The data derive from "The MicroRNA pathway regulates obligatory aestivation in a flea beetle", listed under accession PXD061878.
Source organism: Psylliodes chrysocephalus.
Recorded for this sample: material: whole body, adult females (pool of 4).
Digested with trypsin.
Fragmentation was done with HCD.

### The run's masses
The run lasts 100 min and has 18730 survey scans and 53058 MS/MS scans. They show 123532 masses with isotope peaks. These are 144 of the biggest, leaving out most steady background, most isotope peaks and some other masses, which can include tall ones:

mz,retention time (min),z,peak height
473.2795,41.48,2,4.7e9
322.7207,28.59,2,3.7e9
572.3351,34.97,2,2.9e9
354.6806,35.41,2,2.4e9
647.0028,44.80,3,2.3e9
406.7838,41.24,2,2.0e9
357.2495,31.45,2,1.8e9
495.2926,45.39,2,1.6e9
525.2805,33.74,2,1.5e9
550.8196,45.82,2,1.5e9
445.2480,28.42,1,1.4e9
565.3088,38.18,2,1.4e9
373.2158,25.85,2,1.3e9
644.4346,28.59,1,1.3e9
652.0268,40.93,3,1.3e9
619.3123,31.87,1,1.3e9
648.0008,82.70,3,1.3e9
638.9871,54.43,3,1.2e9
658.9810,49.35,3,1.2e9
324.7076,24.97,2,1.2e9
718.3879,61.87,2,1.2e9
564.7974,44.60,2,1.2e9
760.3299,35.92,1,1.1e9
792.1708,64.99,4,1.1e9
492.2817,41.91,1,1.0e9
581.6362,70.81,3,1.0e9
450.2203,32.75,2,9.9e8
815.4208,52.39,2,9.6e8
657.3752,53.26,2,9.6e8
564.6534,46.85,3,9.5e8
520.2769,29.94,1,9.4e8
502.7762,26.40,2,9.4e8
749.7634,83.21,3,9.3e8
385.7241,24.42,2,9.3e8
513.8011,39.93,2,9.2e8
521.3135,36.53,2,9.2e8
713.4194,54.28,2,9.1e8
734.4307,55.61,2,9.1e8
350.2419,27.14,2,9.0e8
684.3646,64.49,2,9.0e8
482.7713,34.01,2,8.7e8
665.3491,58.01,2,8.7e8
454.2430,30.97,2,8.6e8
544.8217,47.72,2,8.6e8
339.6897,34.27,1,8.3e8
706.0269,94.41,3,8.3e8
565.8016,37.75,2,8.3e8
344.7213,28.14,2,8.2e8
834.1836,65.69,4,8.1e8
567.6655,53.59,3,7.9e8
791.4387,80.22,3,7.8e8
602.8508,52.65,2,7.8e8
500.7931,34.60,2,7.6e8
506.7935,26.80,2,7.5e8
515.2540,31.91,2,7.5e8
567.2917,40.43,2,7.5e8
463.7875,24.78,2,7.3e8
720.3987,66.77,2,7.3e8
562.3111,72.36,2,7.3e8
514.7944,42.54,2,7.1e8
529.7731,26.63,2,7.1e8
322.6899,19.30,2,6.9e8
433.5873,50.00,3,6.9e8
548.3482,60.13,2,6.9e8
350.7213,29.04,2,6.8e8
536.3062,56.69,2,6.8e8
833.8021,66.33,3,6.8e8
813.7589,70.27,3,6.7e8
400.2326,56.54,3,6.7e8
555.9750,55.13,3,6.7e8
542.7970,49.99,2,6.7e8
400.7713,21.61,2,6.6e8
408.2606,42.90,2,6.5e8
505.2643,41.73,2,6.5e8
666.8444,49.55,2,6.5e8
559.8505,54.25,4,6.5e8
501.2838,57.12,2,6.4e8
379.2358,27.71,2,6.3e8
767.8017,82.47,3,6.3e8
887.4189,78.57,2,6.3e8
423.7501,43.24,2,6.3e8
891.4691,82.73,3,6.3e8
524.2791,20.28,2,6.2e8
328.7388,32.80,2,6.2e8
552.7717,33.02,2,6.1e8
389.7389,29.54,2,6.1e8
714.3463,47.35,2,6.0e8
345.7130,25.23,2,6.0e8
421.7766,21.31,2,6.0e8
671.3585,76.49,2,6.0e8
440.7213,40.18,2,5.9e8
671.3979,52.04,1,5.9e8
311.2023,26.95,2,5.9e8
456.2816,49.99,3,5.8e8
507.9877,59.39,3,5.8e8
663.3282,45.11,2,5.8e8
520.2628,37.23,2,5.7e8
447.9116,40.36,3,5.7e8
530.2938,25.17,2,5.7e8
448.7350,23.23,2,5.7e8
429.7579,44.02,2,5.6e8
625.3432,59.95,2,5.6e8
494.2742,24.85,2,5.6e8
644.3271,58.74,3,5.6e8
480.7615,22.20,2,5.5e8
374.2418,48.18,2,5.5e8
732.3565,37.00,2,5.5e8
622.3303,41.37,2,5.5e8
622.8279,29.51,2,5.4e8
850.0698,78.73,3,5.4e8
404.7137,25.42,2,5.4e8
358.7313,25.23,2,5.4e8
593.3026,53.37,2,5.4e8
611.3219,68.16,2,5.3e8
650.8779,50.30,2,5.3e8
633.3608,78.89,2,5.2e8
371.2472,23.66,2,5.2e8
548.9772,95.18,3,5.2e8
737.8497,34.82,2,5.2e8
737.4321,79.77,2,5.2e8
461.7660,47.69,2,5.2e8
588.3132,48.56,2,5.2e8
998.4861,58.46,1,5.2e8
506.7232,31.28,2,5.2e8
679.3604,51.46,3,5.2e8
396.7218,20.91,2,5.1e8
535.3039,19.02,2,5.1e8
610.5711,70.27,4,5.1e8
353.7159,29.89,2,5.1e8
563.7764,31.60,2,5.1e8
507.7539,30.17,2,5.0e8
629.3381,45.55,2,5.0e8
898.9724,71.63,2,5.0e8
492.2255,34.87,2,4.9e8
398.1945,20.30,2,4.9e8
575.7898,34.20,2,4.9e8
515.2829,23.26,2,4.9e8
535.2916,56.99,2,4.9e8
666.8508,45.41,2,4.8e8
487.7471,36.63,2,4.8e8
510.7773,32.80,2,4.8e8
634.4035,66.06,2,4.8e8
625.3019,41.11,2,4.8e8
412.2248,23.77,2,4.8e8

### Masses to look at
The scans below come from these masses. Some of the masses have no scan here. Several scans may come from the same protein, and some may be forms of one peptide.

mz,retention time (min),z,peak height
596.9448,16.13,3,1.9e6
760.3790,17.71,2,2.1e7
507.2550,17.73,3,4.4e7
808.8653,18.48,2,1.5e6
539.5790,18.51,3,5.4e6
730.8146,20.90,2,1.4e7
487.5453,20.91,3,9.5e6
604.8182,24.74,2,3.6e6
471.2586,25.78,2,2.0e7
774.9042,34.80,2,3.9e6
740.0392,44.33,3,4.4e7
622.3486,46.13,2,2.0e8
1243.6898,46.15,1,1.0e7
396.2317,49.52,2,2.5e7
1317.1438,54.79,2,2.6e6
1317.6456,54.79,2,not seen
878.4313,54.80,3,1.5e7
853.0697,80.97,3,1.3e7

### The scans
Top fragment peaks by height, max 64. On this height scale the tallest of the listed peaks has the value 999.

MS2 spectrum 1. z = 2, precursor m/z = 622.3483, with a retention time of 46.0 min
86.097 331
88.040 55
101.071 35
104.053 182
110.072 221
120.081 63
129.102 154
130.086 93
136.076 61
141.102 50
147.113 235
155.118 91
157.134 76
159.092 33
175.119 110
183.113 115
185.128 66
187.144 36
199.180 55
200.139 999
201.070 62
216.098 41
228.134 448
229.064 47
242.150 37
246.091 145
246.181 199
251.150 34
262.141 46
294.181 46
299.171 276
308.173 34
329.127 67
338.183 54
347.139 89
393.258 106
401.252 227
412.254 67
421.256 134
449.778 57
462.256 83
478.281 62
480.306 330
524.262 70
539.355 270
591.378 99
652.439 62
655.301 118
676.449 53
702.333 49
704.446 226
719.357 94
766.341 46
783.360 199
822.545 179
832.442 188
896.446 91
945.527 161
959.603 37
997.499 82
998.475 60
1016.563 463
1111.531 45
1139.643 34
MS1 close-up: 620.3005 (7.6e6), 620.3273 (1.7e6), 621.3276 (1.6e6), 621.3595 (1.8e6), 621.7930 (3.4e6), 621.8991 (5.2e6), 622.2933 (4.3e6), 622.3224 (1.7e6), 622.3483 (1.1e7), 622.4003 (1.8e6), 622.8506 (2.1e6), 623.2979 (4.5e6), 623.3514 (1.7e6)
Top hit: NIALLQESLDK
ID confidence: very strong, 99%
Ions assigned:
- 200.139: a2
- 1016.563: y9
- 228.134: b2
- 86.097: imm. L/I
- 299.171: b3
- 147.113: y1
- 832.442: y7
- 945.527: y8
- 129.102: y1-H2O
- 719.357: y6
- 130.086: y1-NH3
- 462.256: y4
- 157.134: internal-IA-CO
- 412.254: b4
- 185.128: internal-IA
- 88.040: imm. D
- 702.333: y6-NH3
- 262.141: y2
- 242.150: internal-LQ
- 101.071: imm. Q
Probably co-isolated: MNTLQMWYR, 2+, precursor 621.79. Ions: y1 175.119, b2 246.091, y2 338.183, b3 347.139, y3 524.262, y4 655.301, y5 783.360, y6 896.446, y7 997.499, y8 1111.531

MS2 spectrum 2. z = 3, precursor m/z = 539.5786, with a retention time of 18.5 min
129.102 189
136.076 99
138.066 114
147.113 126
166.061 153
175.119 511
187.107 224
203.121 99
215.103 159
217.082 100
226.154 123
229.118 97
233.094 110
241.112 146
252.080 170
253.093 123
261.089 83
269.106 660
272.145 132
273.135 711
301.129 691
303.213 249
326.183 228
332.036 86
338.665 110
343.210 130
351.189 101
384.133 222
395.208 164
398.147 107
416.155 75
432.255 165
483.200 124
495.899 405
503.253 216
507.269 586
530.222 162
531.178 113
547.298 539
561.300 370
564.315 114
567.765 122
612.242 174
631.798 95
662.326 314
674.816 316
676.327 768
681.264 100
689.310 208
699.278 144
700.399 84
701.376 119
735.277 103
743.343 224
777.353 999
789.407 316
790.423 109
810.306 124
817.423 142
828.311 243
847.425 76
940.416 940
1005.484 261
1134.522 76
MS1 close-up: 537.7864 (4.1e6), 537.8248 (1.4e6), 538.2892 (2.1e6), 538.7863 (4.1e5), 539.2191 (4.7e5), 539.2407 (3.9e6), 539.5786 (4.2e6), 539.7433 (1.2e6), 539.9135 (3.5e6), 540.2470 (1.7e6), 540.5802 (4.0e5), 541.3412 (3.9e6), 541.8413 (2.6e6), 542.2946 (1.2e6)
Top hit: MHDVESELDEEKR
ID confidence: very strong, 99%
Ions assigned:
- 676.327: y5
- 269.106: b2
- 175.119: y1
- 495.899: y12 3+
- 561.300: y4
- 674.816: y11 2+
- 789.407: y6
- 1005.484: y8
- 303.213: y2
- 828.311: b7
- 743.343: y12 2+
- 384.133: b3
- 503.253: y8 2+
- 612.242: b5
- 432.255: y3
- 395.208: y6 2+
- 241.112: a2
- 699.278: b6
- 272.145: y4-H2O 2+
- 810.306: b7-H2O
- 483.200: b4
- 567.765: y9 2+
- 338.665: y5 2+
- 681.264: b6-H2O
- 1134.522: y9
Probably co-isolated: HYDDGFPAR, 2+, precursor 539.24. Ions: b2 301.129, y3 343.210, b3 416.155, y5 547.298, y6 662.326, b6 735.277, y7 777.353, y8 940.416

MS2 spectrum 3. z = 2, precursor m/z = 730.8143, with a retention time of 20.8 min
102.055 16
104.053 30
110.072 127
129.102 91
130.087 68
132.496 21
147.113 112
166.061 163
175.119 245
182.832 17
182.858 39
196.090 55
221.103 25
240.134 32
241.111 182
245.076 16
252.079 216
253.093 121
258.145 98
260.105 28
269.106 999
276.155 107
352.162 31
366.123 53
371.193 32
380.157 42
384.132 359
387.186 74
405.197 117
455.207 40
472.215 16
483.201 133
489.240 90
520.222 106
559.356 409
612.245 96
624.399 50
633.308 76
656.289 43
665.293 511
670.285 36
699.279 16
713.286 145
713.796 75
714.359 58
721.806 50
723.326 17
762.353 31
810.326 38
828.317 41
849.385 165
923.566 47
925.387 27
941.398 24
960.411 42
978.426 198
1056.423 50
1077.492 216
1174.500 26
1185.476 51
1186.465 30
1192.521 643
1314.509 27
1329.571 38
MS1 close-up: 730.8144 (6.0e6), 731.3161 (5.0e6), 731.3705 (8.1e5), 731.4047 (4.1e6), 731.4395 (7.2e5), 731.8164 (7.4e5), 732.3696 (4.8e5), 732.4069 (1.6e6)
Compared with scan 2, the neutral mass is about 156.10 Da lighter. Recurring here: that scan's b2, b3, b4, b5, b6 and b7. Shifted by that mass: scan 2's y2 to 147.113 (y1 here), y3 to 276.155 (y2 here), y4 to 405.197 (y3 here), y5 to 520.222 (y4 here), y6 to 633.308 (y5 here).
Top hit: MHDVESELDEEK
ID confidence: very strong, 99%
Ions assigned:
- 269.106: b2
- 1192.521: y10
- 665.293: y11 2+
- 384.132: b3
- 1077.492: y9
- 978.426: y8
- 241.111: a2
- 849.385: y7
- 483.201: b4
- 110.072: imm. H
- 253.093: internal-HD
- 405.197: y3
- 147.113: y1
- 276.155: y2
- 520.222: y4
- 258.145: y2-H2O
- 612.245: b5
- 129.102: y1-H2O
- 633.308: y5
- 387.186: y3-H2O
- 130.087: y1-NH3
- 366.123: b3-H2O
- 1185.476: b10
- 1056.423: b9
- 721.806: p-H2O 2+
- 656.289: y11-H2O 2+
- 960.411: y8-H2O
- 828.317: b7
- 455.207: a4
- 1329.571: y11
- 352.162: internal-HDV
- 762.353: y6
- 104.053: imm. M
- 1314.509: b11
- 1174.500: y10-H2O
- 941.398: b8
- 699.279: b6
- 245.076: internal-DE
- 102.055: imm. E

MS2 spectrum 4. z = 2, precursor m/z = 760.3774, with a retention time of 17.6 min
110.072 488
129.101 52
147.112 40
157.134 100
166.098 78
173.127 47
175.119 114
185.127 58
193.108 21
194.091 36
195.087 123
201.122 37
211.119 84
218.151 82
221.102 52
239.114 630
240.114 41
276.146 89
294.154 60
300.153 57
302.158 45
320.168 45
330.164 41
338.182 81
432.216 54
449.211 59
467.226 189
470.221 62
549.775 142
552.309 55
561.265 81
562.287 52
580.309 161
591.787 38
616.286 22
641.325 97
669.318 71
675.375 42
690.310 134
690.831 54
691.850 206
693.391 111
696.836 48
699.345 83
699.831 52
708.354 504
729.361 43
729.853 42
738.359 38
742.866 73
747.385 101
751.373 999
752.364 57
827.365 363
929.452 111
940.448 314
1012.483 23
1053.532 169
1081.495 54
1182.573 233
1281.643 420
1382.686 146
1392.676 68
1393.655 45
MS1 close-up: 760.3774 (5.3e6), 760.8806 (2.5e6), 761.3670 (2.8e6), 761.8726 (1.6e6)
Top hit: HTVEILHEEQER
ID confidence: very strong, 99%
Ions assigned:
- 751.373: p-H2O 2+
- 239.114: b2
- 110.072: imm. H
- 1281.643: y10
- 827.365: y6
- 940.448: y7
- 1182.573: y9
- 691.850: y11 2+
- 467.226: b4
- 1053.532: y8
- 580.309: b5
- 1382.686: y11
- 690.310: y5
- 175.119: y1
- 693.391: b6
- 641.325: y10 2+
- 211.119: a2
- 338.182: b3
- 561.265: y4
- 449.211: b4-H2O
- 432.216: y3
- 221.102: b2-H2O
- 173.127: internal-TV-CO
- 320.168: b3-H2O
- 330.164: internal-TVE
- 591.787: y9 2+
- 201.122: internal-TV

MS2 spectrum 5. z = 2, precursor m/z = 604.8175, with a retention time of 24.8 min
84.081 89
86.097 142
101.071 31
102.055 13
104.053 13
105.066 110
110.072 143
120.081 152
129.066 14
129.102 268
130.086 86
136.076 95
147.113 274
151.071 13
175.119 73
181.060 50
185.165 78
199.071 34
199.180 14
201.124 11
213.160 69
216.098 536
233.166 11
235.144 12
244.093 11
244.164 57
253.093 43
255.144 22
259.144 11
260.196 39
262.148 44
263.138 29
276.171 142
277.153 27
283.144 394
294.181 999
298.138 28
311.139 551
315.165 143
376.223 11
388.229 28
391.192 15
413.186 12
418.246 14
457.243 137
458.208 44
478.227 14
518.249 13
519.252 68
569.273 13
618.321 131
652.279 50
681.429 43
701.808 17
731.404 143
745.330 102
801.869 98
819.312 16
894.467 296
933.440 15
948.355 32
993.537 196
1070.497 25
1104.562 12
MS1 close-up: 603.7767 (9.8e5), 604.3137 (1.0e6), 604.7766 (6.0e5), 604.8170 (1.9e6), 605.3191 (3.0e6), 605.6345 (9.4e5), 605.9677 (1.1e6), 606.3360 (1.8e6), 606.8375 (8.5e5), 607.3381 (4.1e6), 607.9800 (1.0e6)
Top hit: SQVYLVQESR
ID confidence: very strong, 99%
Ions assigned:
- 216.098: b2
- 894.467: y7
- 993.537: y8
- 731.404: y6
- 315.165: b3
- 86.097: imm. L/I
- 618.321: y5
- 136.076: imm. Y
- 175.119: y1
- 519.252: y4
- 262.148: y2
- 199.071: b2-NH3
- 101.071: imm. Q
- 298.138: b3-NH3
- 391.192: y3
- 478.227: b4
- 102.055: imm. E
- 1104.562: y9-NH3
- 376.223: internal-VYL

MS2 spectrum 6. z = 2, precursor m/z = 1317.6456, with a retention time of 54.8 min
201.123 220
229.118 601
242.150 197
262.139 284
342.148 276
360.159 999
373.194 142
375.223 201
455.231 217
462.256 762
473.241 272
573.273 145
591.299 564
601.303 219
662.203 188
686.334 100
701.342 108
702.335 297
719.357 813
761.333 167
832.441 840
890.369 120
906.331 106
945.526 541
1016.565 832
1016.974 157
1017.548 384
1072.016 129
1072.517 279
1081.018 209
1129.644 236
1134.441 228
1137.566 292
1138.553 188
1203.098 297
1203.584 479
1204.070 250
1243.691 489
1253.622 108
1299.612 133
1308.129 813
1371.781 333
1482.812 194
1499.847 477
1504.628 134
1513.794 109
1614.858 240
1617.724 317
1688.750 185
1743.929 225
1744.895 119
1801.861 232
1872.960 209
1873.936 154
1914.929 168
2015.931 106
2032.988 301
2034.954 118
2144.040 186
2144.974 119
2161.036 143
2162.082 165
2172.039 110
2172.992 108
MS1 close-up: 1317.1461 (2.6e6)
Top hit: EVMIQC(cam)EEDQKNIALLQESLDK isolated at M+1
ID confidence: very strong, 99%
Ions assigned:
- 360.159: b3
- 832.441: y7
- 1016.565: y9
- 719.357: y6
- 1308.129: p-H2O 2+
- 462.256: y4
- 229.118: b2
- 591.299: y5
- 945.526: y8
- 1243.691: y11
- 1499.847: y13
- 1371.781: y12
- 1617.724: b13
- 2032.988: y17
- 702.335: y6-NH3
- 1203.098: y20 2+
- 1137.566: y19 2+
- 262.139: y2
- 1072.517: y18-NH3 2+
- 342.148: b3-H2O
- 473.241: b4
- 1614.858: y14
- 1129.644: y10
- 1801.861: b15
- 1134.441: b9
- 1743.929: y15
- 201.123: a2
- 601.303: b5
- 455.231: b4-H2O
- 1872.960: y16
- 1081.018: y18 2+
- 375.223: y3
- 242.150: internal-IQ
- 1482.812: y13-NH3
- 2144.040: y18-NH3
- 1688.750: b14
- 1914.929: b16
- 761.333: b6
- 2161.036: y18
- 1504.628: b12
- 1072.016: y18-H2O 2+
- 890.369: b7
- 2172.039: b18
- 701.342: y6-H2O
- 2015.931: y17-NH3

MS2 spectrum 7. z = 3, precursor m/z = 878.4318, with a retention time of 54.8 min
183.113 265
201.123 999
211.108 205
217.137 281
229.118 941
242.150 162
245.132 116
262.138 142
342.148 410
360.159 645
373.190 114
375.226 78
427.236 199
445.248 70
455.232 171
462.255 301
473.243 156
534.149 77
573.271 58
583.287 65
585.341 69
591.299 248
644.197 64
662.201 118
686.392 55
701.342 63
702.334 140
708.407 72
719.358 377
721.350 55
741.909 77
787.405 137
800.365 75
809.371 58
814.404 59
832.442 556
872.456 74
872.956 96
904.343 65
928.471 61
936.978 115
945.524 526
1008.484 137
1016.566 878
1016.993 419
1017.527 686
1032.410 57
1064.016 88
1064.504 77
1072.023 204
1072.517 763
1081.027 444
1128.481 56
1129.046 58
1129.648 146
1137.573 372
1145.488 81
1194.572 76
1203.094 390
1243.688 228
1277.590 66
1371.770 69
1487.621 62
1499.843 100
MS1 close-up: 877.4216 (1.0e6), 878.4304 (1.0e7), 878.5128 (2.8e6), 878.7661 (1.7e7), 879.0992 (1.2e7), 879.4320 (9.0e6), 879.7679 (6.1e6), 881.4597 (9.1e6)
Relative to scan 1, the neutral mass is about 1389.59 Da heavier. Recurring here: scan 1's y2, y4, y6, y7, y8 and y9.
Top hit: EVMIQC(cam)EEDQKNIALLQESLDK
ID confidence: very strong, 99%
Ions assigned:
- 201.123: a2
- 229.118: b2
- 1016.566: y9
- 1072.517: y18-NH3 2+
- 360.159: b3
- 832.442: y7
- 945.524: y8
- 1081.027: y18 2+
- 1016.993: y17 2+
- 342.148: b3-H2O
- 1203.094: y20 2+
- 719.358: y6
- 1137.573: y19 2+
- 462.255: y4
- 217.137: internal-MI-CO
- 591.299: y5
- 1243.688: y11
- 211.108: b2-H2O
- 1072.023: y18-H2O 2+
- 455.232: b4-H2O
- 242.150: internal-IQ
- 473.243: b4
- 1129.648: y10
- 262.138: y2
- 702.334: y6-NH3
- 1008.484: y17-NH3 2+
- 245.132: internal-MI
- 936.978: y16 2+
- 373.190: internal-MIQ
- 1499.843: y13
- 872.956: y15 2+ 13C
- 375.226: y3
- 534.149: internal-C(cam)EED
- 741.909: y13-NH3 2+
- 1194.572: y20-NH3 2+
- 800.365: b13-H2O 2+
- 872.456: y15 2+
- 445.248: a4
- 1371.770: y12
- 583.287: b5-H2O
- 701.342: y6-H2O
- 1487.621: b12-NH3
- 928.471: y16-NH3 2+
- 1129.046: y19-NH3 2+
- 809.371: b13 2+
- 686.392: y12 2+

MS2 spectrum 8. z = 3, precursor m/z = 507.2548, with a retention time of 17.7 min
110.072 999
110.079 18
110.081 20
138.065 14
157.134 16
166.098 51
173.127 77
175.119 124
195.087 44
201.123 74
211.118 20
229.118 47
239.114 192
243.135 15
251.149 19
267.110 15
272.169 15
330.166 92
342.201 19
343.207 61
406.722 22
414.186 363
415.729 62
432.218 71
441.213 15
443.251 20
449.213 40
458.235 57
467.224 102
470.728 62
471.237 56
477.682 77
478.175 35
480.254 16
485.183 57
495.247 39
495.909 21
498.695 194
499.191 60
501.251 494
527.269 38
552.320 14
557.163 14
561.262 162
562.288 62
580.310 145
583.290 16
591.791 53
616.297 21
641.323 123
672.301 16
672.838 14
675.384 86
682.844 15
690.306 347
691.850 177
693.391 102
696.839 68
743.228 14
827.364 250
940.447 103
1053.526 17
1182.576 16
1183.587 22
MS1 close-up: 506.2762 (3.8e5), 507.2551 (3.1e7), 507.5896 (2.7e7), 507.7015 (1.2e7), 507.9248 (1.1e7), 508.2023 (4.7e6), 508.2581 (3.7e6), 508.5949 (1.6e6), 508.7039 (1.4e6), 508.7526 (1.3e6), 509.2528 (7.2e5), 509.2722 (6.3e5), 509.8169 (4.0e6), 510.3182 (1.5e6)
Same neutral mass as scan 4, in a different charge state and at about the same time. The peaks in common include that scan's y5, y6, y7, y8, y9, y9 2+, y10 2+ and y11 2+.
Top hit: HTVEILHEEQER
ID confidence: very strong, 99%
Ions assigned:
- 110.072: imm. H
- 501.251: p-H2O 3+
- 414.186: y6 2+
- 690.306: y5
- 827.364: y6
- 239.114: b2
- 691.850: y11 2+
- 561.262: y4
- 580.310: b5
- 175.119: y1
- 641.323: y10 2+
- 940.447: y7
- 467.224: b4
- 693.391: b6
- 330.166: internal-TVE
- 675.384: b6-H2O
- 173.127: internal-TV-CO
- 201.123: internal-TV
- 432.218: y3
- 470.728: y7 2+
- 415.729: b7 2+
- 591.791: y9 2+
- 229.118: internal-VE
- 449.213: b4-H2O
- 527.269: y8 2+
- 1183.587: y9 13C
- 406.722: b7-H2O 2+
- 443.251: internal-TVEI
- 211.118: a2
- 251.149: internal-LH
- 342.201: internal-VEI
- 1053.526: y8
- 480.254: b8 2+
- 1182.576: y9
- 672.301: y5-H2O
- 243.135: internal-EI
- 682.844: y11-H2O 2+
- 267.110: internal-HE

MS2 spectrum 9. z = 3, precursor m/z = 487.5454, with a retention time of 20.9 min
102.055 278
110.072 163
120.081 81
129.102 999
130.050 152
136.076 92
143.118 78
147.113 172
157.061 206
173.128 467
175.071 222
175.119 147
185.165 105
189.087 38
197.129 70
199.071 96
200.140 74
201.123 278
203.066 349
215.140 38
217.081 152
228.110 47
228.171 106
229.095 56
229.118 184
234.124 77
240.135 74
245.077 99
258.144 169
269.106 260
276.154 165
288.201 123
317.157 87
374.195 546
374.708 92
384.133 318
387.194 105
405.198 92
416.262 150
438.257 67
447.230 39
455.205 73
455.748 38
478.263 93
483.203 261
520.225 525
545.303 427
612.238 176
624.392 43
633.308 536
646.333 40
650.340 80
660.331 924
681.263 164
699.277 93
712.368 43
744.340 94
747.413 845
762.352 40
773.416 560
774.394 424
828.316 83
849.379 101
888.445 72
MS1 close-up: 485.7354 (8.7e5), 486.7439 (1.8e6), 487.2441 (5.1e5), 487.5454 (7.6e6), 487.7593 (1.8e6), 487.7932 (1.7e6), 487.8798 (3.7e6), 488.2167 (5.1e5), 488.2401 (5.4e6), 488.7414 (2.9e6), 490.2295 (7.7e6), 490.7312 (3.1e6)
The same neutral mass as scan 3, in a different charge state and at about the same time. Shared peaks include scan 3's b7, y1, y2, y3, y4, y5, y6 and y7.
Top hit: MHDVESELDEEK
ID confidence: very strong, 99%
Ions assigned:
- 129.102: y1-H2O
- 633.308: y5
- 520.225: y4
- 384.133: b3
- 102.055: imm. E
- 483.203: b4
- 269.106: b2
- 612.238: b5
- 147.113: y1
- 258.144: y2-H2O
- 276.154: y2
- 681.263: b6-H2O
- 110.072: imm. H
- 849.379: y7
- 744.340: y6-H2O
- 699.277: b6
- 405.198: y3
- 317.157: y5 2+
- 828.316: b7
- 455.205: a4
- 762.352: y6
Probably co-isolated: SDLDEQLR, 2+, precursor 488.24. Ions: y1 175.119, b2 203.066, y2 288.201, y3 416.262, y4 545.303, y5 660.331, y6 773.416, y7 888.445

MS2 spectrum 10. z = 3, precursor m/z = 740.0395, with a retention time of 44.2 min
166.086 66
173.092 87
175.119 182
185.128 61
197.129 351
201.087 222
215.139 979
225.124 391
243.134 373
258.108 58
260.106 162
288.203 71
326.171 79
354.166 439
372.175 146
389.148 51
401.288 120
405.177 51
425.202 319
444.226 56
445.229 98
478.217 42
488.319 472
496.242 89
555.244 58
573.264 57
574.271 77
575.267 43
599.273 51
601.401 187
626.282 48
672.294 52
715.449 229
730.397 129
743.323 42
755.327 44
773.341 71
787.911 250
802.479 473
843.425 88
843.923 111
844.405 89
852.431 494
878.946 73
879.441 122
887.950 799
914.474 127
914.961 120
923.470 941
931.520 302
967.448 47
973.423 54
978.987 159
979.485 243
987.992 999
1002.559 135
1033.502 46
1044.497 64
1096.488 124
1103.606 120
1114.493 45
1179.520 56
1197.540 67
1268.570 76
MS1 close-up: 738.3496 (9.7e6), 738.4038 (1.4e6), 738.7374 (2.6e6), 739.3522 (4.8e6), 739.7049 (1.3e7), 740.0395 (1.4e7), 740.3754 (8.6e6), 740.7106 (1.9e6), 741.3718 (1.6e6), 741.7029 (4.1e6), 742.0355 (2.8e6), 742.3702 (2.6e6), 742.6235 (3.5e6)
Top hit: ELEAAEDRAETAESNLSLIR isolated at M+1
ID confidence: very strong, 99%
Ions assigned:
- 987.992: y18 2+
- 215.139: a2
- 923.470: y17 2+
- 887.950: y16 2+
- 852.431: y15 2+
- 802.479: y7
- 488.319: y4
- 354.166: b3-H2O
- 225.124: b2-H2O
- 243.134: b2
- 425.202: b4-H2O
- 931.520: y8
- 787.911: y14 2+
- 979.485: y18-NH3 2+
- 715.449: y6
- 201.087: internal-EA
- 601.401: y5
- 175.119: y1
- 978.987: y18-H2O 2+
- 372.175: b3
- 1002.559: y9
- 730.397: y13 2+
- 1096.488: b10-H2O
- 879.441: y16-NH3 2+
- 1103.606: y10
- 914.961: y17-NH3 2+
- 401.288: y3
- 843.923: y15-NH3 2+
- 496.242: b5-H2O
- 843.425: y15-H2O 2+
- 173.092: internal-TA
- 1268.570: b12-H2O
- 878.946: y16-H2O 2+
- 288.203: y2
- 1197.540: b11-H2O
- 599.273: b11-H2O 2+
- 967.448: b9-H2O
- 1114.493: b10
- 743.323: b14-NH3 2+

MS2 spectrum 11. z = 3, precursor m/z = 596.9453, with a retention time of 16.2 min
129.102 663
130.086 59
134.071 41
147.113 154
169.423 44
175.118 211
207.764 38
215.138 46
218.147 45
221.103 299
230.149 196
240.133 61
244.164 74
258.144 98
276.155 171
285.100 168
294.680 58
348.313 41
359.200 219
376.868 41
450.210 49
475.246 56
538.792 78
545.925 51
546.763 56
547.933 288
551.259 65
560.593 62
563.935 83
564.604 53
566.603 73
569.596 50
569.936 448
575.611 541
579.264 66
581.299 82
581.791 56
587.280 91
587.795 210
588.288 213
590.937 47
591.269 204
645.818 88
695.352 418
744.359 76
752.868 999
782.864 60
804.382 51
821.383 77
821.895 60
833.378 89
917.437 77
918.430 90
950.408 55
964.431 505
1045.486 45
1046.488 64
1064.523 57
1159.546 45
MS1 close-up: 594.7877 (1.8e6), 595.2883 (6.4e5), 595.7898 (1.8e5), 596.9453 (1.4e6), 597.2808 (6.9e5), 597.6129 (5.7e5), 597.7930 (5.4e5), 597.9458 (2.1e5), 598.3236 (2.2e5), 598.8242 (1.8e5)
Top hit: M(ox)HDVESELDEEKRR
ID confidence: very strong, 99%
Ions assigned:
- 752.868: y12 2+
- 575.611: p-CH4SO 3+
- 695.352: y11 2+
- 221.103: b2-CH4SO
- 547.933: y13 3+
- 359.200: y5 2+
- 175.118: y1
- 591.269: p-NH3 3+
- 285.100: b2
- 645.818: y10 2+
- 581.299: y9 2+
- 821.383: y13 2+
- 744.359: y12-NH3 2+
- 294.680: y4 2+
- 590.937: p-H2O 3+

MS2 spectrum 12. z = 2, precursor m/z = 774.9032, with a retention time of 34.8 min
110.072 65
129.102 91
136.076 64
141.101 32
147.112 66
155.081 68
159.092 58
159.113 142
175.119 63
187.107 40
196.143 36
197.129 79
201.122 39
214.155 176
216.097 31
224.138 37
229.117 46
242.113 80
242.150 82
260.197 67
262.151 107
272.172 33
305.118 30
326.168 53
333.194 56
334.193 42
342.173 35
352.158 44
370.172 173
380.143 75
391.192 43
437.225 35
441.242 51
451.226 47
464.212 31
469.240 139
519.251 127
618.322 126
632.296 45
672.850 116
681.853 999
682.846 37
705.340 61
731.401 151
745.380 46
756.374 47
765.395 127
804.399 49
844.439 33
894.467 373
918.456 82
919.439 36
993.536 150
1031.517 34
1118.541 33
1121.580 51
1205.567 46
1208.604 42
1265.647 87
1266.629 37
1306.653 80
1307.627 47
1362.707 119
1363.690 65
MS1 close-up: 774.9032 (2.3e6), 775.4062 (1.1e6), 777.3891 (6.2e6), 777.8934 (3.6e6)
Against scan 5, the neutral mass is about 340.17 Da heavier. Recurring here: scan 5's y1, y2, y3, y4, y5, y6, y7 and y8.
Top hit: SVPGSQVYLVQESR
ID confidence: very strong, 99%
Ions assigned:
- 681.853: y12 2+
- 894.467: y7
- 370.172: internal-PGSQ
- 731.401: y6
- 993.536: y8
- 159.113: a2
- 469.240: internal-PGSQV
- 519.251: y4
- 618.322: y5
- 1362.707: y12
- 672.850: y12-H2O 2+
- 262.151: y2
- 1265.647: y11
- 242.113: internal-PGS
- 197.129: internal-VP
- 155.081: internal-PG
- 136.076: imm. Y
- 175.119: y1
- 1121.580: y9
- 391.192: y3
- 187.107: b2
- 216.097: internal-SQ

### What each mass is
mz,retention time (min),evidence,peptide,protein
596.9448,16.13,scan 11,M(ox)HDVESELDEEKRR,Paramyosin (A0A9P0GES1)
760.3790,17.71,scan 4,HTVEILHEEQER,Paramyosin (A0A9P0GES1)
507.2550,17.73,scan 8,HTVEILHEEQER,Paramyosin (A0A9P0GES1)
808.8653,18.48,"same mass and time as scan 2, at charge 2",MHDVESELDEEKR,Paramyosin (A0A9P0GES1)
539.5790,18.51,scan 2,MHDVESELDEEKR,Paramyosin (A0A9P0GES1)
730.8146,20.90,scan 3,MHDVESELDEEK,Paramyosin (A0A9P0GES1)
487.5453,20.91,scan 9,MHDVESELDEEK,Paramyosin (A0A9P0GES1)
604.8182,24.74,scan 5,SQVYLVQESR,Paramyosin (A0A9P0GES1)
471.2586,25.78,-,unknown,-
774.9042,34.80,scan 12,SVPGSQVYLVQESR,Paramyosin (A0A9P0GES1)
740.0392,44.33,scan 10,ELEAAEDRAETAESNLSLIR isolated at M+1,Paramyosin (A0A9P0GES1)
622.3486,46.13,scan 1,NIALLQESLDK,Paramyosin (A0A9P0GES1)
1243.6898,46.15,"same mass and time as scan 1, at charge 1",NIALLQESLDK,Paramyosin (A0A9P0GES1)
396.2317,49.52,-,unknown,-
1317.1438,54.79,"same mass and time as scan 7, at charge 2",EVMIQC(cam)EEDQKNIALLQESLDK,Paramyosin (A0A9P0GES1)
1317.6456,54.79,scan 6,EVMIQC(cam)EEDQKNIALLQESLDK isolated at M+1,Paramyosin (A0A9P0GES1)
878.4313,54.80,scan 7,EVMIQC(cam)EEDQKNIALLQESLDK,Paramyosin (A0A9P0GES1)
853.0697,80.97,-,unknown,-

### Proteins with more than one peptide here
- Scans 1, 2, 3, 4, 5, 6, 7, 8, 9, 10, 11 and 12: 9 peptides of Paramyosin (PSYICH_LOCUS13448, A0A9P0GES1). These scans cover residues 693-704, 748-761, 778-799, 831-850 and 861-874 of its 878 residues.